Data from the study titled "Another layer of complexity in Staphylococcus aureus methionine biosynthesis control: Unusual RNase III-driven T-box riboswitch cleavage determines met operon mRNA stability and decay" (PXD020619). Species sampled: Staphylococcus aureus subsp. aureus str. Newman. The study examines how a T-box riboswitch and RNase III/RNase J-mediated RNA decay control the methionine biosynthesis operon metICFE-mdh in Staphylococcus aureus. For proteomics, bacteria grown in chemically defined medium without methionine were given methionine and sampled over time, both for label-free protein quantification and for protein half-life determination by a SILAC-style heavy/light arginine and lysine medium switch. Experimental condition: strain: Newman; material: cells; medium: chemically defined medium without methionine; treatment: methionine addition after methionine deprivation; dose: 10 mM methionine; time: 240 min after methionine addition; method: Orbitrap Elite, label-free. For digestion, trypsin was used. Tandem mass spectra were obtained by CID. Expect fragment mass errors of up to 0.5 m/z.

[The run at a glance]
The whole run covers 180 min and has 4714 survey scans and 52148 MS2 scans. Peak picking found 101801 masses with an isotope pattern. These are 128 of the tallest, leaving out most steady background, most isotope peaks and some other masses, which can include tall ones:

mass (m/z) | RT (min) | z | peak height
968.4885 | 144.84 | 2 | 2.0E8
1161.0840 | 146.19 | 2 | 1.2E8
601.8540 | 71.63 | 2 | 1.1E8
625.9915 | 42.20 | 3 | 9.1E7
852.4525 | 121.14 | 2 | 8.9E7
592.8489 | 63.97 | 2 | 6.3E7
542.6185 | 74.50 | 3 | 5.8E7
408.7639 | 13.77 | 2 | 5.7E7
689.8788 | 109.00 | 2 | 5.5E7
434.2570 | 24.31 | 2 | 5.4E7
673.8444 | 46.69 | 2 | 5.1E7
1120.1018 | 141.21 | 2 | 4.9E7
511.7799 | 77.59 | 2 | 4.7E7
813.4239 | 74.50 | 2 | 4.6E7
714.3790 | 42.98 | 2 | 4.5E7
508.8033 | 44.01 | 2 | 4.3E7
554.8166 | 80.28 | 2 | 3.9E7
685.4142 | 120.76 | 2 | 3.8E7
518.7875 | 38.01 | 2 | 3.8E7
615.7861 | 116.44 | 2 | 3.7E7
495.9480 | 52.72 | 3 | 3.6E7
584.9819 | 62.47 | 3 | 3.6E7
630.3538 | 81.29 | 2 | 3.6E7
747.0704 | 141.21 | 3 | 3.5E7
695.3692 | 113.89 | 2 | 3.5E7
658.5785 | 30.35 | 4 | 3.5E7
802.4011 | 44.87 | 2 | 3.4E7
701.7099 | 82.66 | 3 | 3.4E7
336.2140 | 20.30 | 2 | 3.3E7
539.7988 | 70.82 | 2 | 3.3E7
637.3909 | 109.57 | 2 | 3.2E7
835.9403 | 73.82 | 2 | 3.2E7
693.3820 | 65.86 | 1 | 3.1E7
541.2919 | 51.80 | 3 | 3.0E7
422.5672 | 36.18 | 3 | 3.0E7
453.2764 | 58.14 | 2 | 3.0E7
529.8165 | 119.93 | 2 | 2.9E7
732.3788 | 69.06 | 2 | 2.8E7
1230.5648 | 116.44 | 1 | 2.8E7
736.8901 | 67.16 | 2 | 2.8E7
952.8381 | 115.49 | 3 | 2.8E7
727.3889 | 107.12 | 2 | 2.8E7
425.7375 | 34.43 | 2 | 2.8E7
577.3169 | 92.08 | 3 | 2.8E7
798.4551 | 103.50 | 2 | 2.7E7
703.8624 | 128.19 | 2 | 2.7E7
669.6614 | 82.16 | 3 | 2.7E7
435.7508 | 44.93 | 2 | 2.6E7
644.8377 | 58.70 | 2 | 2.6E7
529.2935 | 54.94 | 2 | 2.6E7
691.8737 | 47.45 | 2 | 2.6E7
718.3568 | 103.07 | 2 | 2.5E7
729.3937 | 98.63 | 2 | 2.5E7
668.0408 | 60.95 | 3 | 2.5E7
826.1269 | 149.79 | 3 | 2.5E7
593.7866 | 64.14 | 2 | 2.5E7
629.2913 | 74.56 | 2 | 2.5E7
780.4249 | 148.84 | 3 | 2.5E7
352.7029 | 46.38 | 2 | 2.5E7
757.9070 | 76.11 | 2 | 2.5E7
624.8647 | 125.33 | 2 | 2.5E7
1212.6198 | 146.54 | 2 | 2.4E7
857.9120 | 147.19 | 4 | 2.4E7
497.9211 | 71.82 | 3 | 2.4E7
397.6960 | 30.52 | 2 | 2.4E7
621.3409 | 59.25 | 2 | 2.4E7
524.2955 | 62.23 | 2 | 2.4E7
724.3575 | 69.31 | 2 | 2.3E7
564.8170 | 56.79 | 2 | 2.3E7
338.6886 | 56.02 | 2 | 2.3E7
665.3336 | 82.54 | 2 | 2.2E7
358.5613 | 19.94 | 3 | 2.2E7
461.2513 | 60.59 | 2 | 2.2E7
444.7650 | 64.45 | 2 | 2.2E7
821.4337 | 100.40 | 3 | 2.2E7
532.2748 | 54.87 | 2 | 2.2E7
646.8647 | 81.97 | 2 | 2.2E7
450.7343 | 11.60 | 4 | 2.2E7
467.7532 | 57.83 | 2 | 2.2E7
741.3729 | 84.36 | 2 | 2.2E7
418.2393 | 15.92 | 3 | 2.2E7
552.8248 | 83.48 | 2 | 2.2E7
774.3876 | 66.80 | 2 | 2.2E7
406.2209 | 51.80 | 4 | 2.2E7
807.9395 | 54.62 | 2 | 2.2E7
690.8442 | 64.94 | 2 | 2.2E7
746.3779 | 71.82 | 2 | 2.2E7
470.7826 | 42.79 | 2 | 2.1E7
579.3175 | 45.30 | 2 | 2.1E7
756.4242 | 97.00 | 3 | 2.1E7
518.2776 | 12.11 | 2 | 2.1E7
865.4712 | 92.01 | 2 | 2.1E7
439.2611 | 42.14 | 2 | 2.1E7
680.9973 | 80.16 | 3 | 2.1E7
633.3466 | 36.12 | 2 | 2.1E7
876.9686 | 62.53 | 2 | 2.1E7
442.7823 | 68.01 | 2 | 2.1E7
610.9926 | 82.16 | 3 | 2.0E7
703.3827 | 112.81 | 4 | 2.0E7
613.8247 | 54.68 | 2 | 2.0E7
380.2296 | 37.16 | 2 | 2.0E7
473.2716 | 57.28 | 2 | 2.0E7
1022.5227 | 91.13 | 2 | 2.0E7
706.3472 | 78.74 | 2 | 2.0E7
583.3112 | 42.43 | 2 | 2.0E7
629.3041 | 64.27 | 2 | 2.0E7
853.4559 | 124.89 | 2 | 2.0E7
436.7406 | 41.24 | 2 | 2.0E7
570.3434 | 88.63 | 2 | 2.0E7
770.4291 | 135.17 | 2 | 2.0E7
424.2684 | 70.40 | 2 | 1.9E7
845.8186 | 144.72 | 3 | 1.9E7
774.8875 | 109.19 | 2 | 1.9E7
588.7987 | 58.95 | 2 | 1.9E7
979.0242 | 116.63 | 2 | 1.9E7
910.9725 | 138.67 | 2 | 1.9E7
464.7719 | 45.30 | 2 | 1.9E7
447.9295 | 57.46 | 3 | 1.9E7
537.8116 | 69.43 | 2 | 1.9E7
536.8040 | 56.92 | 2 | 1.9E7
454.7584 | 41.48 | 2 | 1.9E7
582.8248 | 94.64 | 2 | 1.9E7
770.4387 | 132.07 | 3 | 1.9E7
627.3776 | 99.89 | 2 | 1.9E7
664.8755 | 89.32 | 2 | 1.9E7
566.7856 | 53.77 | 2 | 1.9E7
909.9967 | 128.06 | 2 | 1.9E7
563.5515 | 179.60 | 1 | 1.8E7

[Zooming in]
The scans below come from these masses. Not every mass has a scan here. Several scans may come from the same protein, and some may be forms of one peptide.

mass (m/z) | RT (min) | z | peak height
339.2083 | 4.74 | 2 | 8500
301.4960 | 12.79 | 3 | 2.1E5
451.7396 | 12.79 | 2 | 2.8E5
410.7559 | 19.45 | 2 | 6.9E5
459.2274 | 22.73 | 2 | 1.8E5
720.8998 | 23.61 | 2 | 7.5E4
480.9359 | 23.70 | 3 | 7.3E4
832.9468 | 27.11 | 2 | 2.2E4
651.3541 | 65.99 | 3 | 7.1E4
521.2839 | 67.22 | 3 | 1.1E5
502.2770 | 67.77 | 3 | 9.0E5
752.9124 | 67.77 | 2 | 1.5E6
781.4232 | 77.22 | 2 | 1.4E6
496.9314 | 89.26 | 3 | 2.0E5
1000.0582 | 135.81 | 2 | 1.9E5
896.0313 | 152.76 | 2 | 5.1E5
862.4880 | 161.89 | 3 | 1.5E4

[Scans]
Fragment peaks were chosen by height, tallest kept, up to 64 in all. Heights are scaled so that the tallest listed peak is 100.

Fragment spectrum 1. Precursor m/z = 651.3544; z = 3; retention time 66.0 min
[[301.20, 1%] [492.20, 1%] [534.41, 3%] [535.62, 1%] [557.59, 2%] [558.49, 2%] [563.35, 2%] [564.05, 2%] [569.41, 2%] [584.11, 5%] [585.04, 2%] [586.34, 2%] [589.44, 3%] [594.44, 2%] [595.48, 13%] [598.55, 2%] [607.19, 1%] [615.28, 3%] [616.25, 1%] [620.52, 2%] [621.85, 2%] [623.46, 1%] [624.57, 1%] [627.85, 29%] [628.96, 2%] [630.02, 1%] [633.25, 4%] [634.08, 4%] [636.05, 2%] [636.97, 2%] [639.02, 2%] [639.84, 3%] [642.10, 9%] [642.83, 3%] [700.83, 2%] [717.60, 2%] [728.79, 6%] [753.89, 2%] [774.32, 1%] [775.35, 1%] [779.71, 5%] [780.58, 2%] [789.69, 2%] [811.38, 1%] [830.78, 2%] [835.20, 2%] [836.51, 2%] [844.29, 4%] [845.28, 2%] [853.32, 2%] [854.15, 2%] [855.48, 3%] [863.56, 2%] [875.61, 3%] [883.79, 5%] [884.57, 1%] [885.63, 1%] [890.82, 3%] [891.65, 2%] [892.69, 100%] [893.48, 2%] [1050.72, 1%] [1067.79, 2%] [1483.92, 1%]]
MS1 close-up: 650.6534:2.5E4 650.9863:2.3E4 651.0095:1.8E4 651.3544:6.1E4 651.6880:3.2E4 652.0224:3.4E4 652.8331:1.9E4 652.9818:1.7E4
Leading candidate: APPETFIEPNK[Carbamidomethyl]INTVPK
Estimated probability: 45%
Alternative assignments: APPETFIEPNKINTVPK[Carbamidomethyl] (20%); anything else (35%)
Localization is not certain.
What each peak is (top candidate): 534.41: y9^2+; 728.79: y12^2+; 779.71: y13^2+; 844.29: y14^2+; 892.69: y15^2+; 595.48: y15^3+; 627.85: y16^3+; 615.28: a6

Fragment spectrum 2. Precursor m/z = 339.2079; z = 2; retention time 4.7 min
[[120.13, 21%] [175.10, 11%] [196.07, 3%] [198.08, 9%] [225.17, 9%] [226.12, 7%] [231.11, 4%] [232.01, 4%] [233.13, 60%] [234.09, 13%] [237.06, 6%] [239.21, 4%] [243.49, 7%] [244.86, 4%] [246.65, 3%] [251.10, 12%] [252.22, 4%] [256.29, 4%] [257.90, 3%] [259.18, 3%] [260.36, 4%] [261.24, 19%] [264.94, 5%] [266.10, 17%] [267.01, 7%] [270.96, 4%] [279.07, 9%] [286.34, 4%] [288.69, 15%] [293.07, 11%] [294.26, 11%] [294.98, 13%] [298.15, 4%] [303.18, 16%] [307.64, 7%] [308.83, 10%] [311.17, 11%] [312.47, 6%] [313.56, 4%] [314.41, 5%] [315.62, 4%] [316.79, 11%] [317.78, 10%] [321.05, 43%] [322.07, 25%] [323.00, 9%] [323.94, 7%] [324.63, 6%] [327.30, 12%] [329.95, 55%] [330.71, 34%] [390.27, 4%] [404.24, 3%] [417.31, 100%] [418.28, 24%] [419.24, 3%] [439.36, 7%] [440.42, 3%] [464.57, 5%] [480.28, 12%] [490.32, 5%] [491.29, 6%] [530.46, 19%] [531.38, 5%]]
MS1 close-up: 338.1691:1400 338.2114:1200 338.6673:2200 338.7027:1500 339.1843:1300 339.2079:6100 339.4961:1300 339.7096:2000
Leading candidate: none found

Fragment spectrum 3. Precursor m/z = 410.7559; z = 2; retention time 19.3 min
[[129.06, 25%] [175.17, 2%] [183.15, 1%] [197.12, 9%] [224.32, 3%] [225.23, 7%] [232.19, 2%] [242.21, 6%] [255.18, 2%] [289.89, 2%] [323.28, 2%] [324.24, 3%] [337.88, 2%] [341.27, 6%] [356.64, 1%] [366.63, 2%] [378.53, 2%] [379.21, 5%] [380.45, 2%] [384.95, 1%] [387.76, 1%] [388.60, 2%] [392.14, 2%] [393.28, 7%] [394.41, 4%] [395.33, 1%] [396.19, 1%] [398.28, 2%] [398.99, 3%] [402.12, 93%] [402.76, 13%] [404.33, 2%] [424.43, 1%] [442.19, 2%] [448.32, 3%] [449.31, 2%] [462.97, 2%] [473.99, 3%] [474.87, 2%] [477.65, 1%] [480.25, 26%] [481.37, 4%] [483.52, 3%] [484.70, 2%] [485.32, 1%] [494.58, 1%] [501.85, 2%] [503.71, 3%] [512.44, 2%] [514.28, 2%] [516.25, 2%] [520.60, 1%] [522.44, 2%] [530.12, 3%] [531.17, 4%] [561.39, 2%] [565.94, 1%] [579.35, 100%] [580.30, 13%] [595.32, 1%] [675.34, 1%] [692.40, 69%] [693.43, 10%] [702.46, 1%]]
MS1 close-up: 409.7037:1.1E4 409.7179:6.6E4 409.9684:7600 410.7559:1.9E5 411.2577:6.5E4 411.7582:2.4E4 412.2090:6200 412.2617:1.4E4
Leading candidate: KIVTFGR
Estimated probability: 99%
What each peak is: 379.21: y3; 480.25: y4; 579.35: y5; 692.40: y6; 242.21: b2; 341.27: b3; 224.32: b2-H2O; 225.23: b2-NH3; 324.24: b3-NH3; 402.12: precursor-H2O^2+; 481.37: y4 isotope; 580.30: y5 isotope; 693.43: y6 isotope

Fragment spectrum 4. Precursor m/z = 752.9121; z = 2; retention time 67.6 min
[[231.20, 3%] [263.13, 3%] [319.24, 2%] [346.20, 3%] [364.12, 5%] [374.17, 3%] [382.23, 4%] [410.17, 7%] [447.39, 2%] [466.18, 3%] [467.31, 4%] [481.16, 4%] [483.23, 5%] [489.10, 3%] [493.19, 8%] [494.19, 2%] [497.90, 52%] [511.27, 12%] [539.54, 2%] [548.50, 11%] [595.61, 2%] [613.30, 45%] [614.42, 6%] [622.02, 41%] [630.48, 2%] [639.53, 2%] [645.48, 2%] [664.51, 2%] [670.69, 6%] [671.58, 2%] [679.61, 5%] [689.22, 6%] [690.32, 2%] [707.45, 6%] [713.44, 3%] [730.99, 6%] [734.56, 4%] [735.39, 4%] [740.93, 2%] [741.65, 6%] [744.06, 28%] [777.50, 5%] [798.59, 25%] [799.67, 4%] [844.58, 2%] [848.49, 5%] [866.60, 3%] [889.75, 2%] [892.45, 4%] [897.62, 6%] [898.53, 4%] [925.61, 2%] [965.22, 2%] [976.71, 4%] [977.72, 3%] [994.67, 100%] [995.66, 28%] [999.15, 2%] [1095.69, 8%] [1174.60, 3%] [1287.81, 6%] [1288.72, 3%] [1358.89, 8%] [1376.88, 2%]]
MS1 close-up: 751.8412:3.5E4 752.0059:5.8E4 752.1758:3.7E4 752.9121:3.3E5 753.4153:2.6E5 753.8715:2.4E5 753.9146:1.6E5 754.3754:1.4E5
Leading candidate: FDFTPVGKPANIAK
Estimated probability: 99%
What each peak is: 613.30: y6; 741.65: y7; 798.59: y8; 897.62: y9; 994.67: y10; 497.90: y10^2+; 1095.69: y11; 548.50: y11^2+; 622.02: y12^2+; 263.13: b2; 410.17: b3; 511.27: b4; 707.45: b6; 892.45: b8; 1174.60: b11; 1287.81: b12; 1358.89: b13; 976.71: y10-H2O; 493.19: b4-H2O; 382.23: a3; 483.23: a4; 744.06: precursor-H2O^2+; 494.19: b4-H2O isotope; 614.42: y6 isotope; 799.67: y8 isotope; 898.53: y9 isotope; 995.66: y10 isotope; 1288.72: b12 isotope

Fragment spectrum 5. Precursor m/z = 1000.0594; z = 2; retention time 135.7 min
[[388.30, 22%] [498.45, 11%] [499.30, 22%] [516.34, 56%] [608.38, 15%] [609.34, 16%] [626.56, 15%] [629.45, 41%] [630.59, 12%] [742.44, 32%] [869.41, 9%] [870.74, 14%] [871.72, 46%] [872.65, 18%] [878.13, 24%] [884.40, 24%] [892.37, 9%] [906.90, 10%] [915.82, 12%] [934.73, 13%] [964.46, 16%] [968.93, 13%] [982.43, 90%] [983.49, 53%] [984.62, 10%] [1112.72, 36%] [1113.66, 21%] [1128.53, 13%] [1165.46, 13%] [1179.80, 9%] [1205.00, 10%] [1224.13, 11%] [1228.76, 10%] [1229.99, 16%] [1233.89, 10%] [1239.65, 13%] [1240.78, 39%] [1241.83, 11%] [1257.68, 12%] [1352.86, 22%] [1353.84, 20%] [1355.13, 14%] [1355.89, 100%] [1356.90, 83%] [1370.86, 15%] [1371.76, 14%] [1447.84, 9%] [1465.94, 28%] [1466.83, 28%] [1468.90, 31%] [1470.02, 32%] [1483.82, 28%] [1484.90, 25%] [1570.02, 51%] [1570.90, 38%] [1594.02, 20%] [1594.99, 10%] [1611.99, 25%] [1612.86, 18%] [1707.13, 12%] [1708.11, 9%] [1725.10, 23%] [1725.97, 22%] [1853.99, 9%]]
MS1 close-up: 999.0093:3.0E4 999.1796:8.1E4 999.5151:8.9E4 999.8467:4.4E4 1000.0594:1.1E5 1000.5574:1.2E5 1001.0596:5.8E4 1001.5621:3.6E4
Leading candidate: TNTLTIDQLQELLQIQK
Estimated probability: 99%
What each peak is: 388.30: y3; 516.34: y4; 629.45: y5; 871.72: y7; 1112.72: y9; 1240.78: y10; 1355.89: y11; 1468.90: y12; 1570.02: y13; 1128.53: b10; 1257.68: b11; 1370.86: b12; 1483.82: b13; 1611.99: b14; 1725.10: b15; 498.45: y4-H2O; 499.30: y4-NH3; 869.41: b8-H2O; 1239.65: b11-H2O; 742.44: y6 or b7-NH3; 630.59: y5 isotope; 872.65: y7 isotope; 1113.66: y9 isotope; 1241.83: y10 isotope; 1356.90: y11 isotope; 1371.76: b12 isotope; 1470.02: y12 isotope; 1484.90: b13 isotope; 1570.90: y13 isotope; 1612.86: b14 isotope; 1725.97: b15 isotope

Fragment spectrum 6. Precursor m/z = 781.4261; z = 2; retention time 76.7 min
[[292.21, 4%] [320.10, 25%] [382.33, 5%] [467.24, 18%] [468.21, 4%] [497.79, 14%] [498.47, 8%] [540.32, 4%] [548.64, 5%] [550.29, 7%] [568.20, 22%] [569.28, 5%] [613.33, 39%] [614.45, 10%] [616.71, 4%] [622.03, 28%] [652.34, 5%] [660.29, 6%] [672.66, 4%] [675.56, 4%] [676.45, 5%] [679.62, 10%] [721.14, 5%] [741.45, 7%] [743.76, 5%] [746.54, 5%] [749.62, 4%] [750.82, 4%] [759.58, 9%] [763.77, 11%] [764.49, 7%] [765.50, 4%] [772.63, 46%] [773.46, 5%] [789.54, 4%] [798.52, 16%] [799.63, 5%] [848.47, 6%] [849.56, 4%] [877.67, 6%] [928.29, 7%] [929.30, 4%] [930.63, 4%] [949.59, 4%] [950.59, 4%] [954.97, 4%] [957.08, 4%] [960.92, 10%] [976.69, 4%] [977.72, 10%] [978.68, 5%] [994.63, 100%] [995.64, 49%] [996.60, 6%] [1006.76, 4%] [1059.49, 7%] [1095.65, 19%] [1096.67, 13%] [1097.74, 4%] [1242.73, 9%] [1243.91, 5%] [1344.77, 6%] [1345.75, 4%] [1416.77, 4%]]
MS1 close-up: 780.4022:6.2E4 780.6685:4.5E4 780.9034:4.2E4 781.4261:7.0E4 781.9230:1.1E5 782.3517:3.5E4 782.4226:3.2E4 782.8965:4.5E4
Compared with scan 4, the neutral mass is about 57.03 Da heavier. Recurring here: scan 4's y6, y7, y8, y10, y10^2+, y11 and y12^2+. Shifted by that mass: that scan's b2 to 320.10, b3 to 467.24, b4 to 568.20, b6 to 764.49, b8 to 949.59.
Leading candidate: [Carbamidomethyl]-FDFTPVGKPANIAK
Estimated probability: 85%
Alternative assignments: anything else (15%)
What each peak is: 613.33: y6; 741.45: y7; 798.52: y8; 994.63: y10; 497.79: y10^2+; 1095.65: y11; 1242.73: y12; 622.03: y12^2+; 679.62: y13^2+; 320.10: b2; 467.24: b3; 568.20: b4; 764.49: b6; 949.59: b8; 1344.77: b12; 550.29: b4-H2O; 292.21: a2; 540.32: a4; 772.63: precursor-H2O^2+; 468.21: b3 isotope; 569.28: b4 isotope; 614.45: y6 isotope; 765.50: b6 isotope; 799.63: y8 isotope; 995.64: y10 isotope; 1096.67: y11 isotope; 1243.91: y12 isotope; 1345.75: b12 isotope

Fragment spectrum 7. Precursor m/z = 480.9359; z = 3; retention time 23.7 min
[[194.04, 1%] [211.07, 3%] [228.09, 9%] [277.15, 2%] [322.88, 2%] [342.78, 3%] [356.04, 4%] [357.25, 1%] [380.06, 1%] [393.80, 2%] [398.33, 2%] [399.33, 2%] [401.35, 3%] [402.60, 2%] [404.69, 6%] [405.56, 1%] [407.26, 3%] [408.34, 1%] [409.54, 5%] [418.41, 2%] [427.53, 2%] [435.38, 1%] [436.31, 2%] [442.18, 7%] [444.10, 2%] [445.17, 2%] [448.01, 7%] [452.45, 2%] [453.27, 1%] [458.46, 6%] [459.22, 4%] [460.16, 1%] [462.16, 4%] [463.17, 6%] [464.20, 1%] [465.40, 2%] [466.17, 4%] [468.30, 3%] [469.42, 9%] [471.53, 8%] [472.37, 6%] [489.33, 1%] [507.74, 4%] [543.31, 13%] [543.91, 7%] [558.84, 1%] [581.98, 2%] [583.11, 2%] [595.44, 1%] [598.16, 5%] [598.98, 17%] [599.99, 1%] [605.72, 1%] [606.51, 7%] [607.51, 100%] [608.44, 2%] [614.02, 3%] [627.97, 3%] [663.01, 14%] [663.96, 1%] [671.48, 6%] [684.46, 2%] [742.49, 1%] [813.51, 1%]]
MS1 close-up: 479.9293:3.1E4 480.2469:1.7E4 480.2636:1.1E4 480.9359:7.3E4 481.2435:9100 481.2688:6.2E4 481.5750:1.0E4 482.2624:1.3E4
Leading candidate: VQQAVEAAIKNNR
Estimated probability: 99%
What each peak is: 393.80: y7^2+; 458.46: y8^2+; 507.74: y9^2+; 543.31: y10^2+; 607.51: y11^2+; 671.48: y12^2+; 228.09: b2; 356.04: b3; 211.07: b2-NH3

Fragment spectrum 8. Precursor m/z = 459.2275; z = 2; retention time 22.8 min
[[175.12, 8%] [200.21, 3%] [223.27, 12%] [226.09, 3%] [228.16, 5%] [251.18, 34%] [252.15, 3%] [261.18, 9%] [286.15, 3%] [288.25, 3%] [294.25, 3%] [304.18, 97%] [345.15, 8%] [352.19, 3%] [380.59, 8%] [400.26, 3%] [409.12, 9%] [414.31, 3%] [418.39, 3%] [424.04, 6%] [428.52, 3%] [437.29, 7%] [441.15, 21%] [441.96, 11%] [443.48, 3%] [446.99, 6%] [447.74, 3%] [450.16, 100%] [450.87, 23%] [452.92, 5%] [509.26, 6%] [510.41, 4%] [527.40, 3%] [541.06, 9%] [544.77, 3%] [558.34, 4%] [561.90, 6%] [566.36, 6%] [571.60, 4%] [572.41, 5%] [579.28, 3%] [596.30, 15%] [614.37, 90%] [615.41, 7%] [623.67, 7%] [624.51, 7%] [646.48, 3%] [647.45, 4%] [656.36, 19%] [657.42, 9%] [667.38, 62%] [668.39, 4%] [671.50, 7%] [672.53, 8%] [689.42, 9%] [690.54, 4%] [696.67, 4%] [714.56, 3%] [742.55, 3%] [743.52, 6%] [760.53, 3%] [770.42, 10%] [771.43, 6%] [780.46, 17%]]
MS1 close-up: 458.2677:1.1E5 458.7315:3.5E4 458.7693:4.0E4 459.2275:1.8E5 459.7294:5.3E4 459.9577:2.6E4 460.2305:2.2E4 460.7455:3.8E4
Leading candidate: HLTFDER
Estimated probability: 98%
What each peak is: 175.12: y1; 304.18: y2; 566.36: y4; 667.38: y5; 780.46: y6; 251.18: b2; 352.19: b3; 614.37: b5; 743.52: b6; 286.15: y2-H2O; 596.30: b5-H2O; 223.27: a2; 450.16: precursor-H2O^2+; 615.41: b5 isotope; 668.39: y5 isotope

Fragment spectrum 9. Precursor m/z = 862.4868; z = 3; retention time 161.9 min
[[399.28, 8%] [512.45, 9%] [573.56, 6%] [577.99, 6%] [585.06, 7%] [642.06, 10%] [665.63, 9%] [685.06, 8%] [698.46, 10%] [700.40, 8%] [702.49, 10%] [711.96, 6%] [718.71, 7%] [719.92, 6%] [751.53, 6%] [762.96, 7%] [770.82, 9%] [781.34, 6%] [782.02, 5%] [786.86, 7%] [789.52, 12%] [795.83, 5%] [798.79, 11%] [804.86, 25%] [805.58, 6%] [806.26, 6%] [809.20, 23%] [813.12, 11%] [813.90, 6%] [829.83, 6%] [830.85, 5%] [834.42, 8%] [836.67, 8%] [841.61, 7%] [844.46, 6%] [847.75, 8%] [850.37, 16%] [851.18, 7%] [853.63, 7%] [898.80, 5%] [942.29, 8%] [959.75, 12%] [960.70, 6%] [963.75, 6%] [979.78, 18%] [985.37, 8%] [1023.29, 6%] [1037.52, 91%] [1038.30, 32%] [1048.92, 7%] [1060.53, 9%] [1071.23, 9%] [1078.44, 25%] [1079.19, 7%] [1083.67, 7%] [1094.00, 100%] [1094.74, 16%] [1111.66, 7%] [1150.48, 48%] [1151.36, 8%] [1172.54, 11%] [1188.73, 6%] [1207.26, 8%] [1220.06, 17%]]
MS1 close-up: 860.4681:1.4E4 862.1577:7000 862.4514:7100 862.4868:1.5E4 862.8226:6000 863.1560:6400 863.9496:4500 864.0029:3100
Leading candidate: unidentified

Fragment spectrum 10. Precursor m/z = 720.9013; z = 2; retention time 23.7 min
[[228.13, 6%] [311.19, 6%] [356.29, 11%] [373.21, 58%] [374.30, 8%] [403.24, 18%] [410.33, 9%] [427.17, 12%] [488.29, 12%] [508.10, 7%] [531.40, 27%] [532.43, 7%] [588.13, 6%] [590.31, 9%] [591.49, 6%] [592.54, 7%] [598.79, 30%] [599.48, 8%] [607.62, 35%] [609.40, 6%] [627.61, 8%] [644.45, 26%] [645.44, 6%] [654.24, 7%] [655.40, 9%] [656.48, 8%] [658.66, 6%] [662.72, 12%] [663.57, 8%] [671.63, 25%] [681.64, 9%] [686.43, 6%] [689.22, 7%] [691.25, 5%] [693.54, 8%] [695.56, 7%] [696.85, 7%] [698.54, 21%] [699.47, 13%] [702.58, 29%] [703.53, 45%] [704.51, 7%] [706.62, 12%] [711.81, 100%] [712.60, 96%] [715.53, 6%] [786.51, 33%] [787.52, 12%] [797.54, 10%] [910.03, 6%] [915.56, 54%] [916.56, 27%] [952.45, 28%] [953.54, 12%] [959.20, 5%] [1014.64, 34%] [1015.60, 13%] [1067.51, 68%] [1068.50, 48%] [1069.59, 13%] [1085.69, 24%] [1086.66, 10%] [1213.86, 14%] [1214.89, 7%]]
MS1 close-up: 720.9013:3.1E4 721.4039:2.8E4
The same neutral mass as scan 7, at another charge and at about the same time. Recurring here: that scan's b2, b3, y9^2+, y11^2+ and y12^2+.
Leading candidate: VQQAVEAAIKNNR
Estimated probability: 99%
What each peak is: 403.24: y3; 531.40: y4; 644.45: y5; 715.53: y6; 786.51: y7; 915.56: y8; 1014.64: y9; 508.10: y9^2+; 1085.69: y10; 1213.86: y11; 607.62: y11^2+; 671.63: y12^2+; 228.13: b2; 356.29: b3; 427.17: b4; 655.40: b6; 797.54: b8; 410.33: b4-NH3; 698.54: y6-NH3 or a7; 711.81: precursor-H2O^2+; 532.43: y4 isotope; 645.44: y5 isotope; 787.52: y7 isotope; 916.56: y8 isotope; 1015.60: y9 isotope; 1086.66: y10 isotope; 1214.89: y11 isotope

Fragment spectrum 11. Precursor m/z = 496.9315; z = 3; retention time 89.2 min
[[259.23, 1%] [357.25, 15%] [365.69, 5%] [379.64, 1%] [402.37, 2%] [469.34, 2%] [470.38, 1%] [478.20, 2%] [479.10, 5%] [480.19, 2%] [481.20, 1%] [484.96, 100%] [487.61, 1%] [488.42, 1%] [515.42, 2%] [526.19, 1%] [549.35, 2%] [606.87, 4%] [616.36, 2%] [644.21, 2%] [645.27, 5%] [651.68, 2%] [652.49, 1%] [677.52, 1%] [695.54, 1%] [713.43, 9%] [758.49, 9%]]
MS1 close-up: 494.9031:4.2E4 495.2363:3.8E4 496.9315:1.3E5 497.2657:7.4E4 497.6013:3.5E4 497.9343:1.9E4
Leading candidate: EFDDRIPTLNLR
Estimated probability: 99%
What each peak is: 402.37: y3; 713.43: y6; 357.25: y6^2+; 606.87: y10^2+; 645.27: b5-H2O; 758.49: b6-H2O

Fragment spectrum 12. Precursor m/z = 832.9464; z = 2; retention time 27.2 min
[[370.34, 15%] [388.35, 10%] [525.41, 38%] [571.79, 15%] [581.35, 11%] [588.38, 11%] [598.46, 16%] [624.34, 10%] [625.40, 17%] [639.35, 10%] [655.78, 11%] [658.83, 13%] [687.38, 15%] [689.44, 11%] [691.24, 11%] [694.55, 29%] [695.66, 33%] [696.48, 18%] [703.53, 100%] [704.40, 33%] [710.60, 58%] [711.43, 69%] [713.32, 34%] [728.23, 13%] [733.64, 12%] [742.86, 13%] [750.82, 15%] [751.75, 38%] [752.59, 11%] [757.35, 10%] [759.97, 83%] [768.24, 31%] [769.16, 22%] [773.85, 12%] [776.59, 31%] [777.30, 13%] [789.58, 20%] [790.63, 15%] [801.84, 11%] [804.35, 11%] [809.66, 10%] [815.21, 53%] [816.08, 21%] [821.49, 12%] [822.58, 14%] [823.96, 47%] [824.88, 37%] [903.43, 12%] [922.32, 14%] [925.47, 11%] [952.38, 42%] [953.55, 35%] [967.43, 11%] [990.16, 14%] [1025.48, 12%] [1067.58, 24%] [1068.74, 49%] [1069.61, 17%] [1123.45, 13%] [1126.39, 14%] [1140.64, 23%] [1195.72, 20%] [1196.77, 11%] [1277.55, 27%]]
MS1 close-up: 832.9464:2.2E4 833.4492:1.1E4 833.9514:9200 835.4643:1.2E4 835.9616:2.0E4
Leading candidate: LNQNKDIQWHQIK
Estimated probability: 99%
What each peak is: 388.35: y3; 525.41: y4; 711.43: y5; 952.38: y7; 1067.58: y8; 1195.72: y9; 776.59: y12^2+; 713.32: b6; 1140.64: b9; 1277.55: b10; 703.53: b11^2+; 759.97: b12^2+; 370.34: y3-H2O; 581.35: b5-NH3; 598.46: b5 or y9^2+; 823.96: precursor-H2O^2+; 1196.77: y9 isotope

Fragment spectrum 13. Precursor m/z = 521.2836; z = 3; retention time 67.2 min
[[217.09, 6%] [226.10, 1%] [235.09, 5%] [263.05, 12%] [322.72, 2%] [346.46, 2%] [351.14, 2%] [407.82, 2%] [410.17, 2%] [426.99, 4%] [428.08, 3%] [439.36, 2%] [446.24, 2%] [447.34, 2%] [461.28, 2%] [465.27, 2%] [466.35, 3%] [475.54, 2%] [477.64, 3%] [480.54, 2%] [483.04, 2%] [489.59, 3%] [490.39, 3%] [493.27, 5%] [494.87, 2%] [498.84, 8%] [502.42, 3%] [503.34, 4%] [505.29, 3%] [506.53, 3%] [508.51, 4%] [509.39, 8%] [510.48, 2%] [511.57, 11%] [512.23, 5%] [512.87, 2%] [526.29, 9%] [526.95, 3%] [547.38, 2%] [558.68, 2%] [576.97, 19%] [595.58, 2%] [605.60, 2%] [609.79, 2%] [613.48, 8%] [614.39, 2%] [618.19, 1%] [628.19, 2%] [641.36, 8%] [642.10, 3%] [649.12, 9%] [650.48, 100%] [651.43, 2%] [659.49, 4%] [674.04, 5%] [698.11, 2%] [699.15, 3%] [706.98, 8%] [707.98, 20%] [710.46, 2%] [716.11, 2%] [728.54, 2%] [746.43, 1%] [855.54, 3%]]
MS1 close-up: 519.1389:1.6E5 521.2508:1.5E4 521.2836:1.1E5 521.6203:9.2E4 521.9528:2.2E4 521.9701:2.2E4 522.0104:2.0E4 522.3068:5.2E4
Relative to scan 4, the neutral mass is about 57.02 Da heavier. The peaks in common include scan 4's b2, b3 and y6. Shifted by that mass, divided by the ion's charge: scan 4's y8 to 855.54, y10^2+ to 526.29, y11^2+ to 576.97, y12^2+ to 650.48.
Leading candidate: FDFTPVGK[Carbamidomethyl]PANIAK
Estimated probability: 70%
Alternative assignments: anything else (30%)
What each peak is: 613.48: y6; 855.54: y8; 526.29: y10^2+; 576.97: y11^2+; 650.48: y12^2+; 707.98: y13^2+; 263.05: b2; 410.17: b3; 493.27: b4-H2O; 235.09: a2; 614.39: y6 isotope

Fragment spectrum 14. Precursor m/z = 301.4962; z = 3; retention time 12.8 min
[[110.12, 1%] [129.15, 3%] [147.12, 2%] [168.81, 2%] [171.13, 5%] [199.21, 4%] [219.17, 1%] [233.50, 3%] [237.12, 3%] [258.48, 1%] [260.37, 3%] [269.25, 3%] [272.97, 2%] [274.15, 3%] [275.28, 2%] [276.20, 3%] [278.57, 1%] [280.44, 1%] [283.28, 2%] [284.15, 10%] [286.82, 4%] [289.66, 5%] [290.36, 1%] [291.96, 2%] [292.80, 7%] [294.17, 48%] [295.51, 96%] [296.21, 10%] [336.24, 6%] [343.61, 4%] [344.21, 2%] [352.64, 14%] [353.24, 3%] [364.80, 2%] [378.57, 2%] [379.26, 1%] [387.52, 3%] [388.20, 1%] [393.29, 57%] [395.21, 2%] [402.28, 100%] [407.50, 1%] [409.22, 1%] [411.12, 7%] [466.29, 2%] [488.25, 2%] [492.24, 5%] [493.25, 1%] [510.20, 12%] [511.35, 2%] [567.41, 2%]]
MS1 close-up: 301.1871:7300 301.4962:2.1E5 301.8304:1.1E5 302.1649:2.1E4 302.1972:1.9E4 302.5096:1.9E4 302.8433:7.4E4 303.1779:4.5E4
Leading candidate: VVHTGDFK
Estimated probability: 99%
What each peak is: 147.12: y1; 294.17: y2; 567.41: y5; 284.15: y5^2+; 352.64: y6^2+; 402.28: y7^2+; 199.21: b2; 336.24: b3; 129.15: y1-H2O; 393.29: y7-H2O^2+; 171.13: a2; 295.51: precursor-H2O^3+

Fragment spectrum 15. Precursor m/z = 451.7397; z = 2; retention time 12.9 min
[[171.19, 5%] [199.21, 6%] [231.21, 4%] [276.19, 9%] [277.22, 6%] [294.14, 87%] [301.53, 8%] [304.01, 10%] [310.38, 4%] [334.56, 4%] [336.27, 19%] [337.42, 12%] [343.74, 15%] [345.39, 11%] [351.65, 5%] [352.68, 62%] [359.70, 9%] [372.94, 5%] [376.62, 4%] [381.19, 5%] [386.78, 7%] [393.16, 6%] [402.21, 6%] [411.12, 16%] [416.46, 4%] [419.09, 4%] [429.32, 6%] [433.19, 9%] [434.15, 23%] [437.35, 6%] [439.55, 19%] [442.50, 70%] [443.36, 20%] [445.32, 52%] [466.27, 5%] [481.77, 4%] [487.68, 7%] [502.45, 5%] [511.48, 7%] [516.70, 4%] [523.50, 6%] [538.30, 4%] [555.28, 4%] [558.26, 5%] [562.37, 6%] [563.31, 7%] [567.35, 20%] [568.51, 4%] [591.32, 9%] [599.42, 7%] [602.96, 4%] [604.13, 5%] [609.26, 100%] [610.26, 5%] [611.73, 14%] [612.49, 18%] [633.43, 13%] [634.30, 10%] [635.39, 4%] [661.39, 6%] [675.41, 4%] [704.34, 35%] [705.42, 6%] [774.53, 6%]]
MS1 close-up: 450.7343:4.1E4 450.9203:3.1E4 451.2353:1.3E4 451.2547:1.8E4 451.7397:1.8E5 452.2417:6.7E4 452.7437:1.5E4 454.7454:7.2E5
Same neutral mass as scan 14, in a different charge state and at about the same time. The peaks in common include scan 14's b2, b3, y2, y5 and y6^2+.
Leading candidate: VVHTGDFK
Estimated probability: 99%
What each peak is: 294.14: y2; 567.35: y5; 704.34: y6; 352.68: y6^2+; 199.21: b2; 336.27: b3; 437.35: b4; 609.26: b6; 276.19: y2-H2O; 343.74: y6-H2O^2+; 591.32: b6-H2O; 171.19: a2; 442.50: precursor-H2O^2+; 568.51: y5 isotope; 610.26: b6 isotope; 705.42: y6 isotope

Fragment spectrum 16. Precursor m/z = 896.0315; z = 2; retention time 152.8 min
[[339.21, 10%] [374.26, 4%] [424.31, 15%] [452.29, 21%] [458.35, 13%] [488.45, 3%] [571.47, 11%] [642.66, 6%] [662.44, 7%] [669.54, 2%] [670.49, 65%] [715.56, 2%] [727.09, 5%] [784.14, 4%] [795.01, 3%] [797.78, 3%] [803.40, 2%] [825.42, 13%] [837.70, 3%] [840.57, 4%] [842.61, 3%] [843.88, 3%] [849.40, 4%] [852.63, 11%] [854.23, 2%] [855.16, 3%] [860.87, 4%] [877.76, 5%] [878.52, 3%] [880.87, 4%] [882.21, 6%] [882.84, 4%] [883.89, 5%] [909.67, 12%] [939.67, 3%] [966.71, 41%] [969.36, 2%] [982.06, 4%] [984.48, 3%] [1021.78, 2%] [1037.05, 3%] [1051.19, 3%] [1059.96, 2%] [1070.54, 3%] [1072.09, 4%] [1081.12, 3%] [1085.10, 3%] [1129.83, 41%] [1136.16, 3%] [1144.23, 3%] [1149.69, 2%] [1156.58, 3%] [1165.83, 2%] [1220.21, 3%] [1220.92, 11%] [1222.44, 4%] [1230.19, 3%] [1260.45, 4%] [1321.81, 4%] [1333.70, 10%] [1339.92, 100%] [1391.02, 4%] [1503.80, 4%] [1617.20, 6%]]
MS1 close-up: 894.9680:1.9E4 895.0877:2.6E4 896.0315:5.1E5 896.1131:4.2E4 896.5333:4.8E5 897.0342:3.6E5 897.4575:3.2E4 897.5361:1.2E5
Leading candidate: [Gln->pyro-Glu]-QLNIPIYGGPLALGLIR
Estimated probability: 99%
What each peak is: 458.35: y4; 571.47: y5; 852.63: y8; 909.67: y9; 966.71: y10; 1129.83: y11; 1339.92: y13; 670.49: y13^2+; 727.09: y14^2+; 784.14: y15^2+; 840.57: y16^2+; 339.21: b3; 452.29: b4; 662.44: b6; 825.42: b7; 939.67: b9; 1149.69: b11; 1220.92: b12; 1333.70: b13; 1503.80: b15; 424.31: a4

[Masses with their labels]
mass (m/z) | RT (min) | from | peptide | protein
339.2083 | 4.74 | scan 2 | unknown | -
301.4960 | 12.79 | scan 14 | VVHTGDFK | rnj1
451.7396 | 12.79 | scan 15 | VVHTGDFK | rnj1
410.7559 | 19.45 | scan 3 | KIVTFGR | rnj1
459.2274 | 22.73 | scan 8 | HLTFDER | udk
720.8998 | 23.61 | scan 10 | VQQAVEAAIKNNR | rnj1
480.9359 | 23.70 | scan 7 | VQQAVEAAIKNNR | rnj1
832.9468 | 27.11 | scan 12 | LNQNKDIQWHQIK | rnj1
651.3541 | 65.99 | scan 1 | APPETFIEPNK[Carbamidomethyl]INTVPK (only a guess) | rnj1, if the peptide is right
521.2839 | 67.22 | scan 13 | FDFTPVGK[Carbamidomethyl]PANIAK (uncertain) | rnj1, if the peptide is right
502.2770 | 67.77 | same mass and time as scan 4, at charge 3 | FDFTPVGKPANIAK | rnj1
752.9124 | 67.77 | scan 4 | FDFTPVGKPANIAK | rnj1
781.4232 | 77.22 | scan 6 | [Carbamidomethyl]-FDFTPVGKPANIAK | rnj1
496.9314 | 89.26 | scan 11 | EFDDRIPTLNLR | dUTPase (A0A0H3K6Q8)
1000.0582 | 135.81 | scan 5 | TNTLTIDQLQELLQIQK | dUTPase (A0A0H3K6Q8)
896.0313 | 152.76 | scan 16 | [Gln->pyro-Glu]-QLNIPIYGGPLALGLIR | rnj1
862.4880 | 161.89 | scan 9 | unknown | -

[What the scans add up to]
- Scans 3, 4, 6, 7, 10, 12, 14, 15 and 16: 6 peptides of Ribonuclease J 1 (rnj1, Q99V09). These scans cover residues 89-105, 159-180, 238-257 and 516-528 of its 565 residues. Scans 1 and 13 may belong here too.
- Scans 5 and 11: 2 peptides of dUTPase (NWMN_0284, A0A0H3K6Q8). These scans cover residues 2-30 of its 178 residues.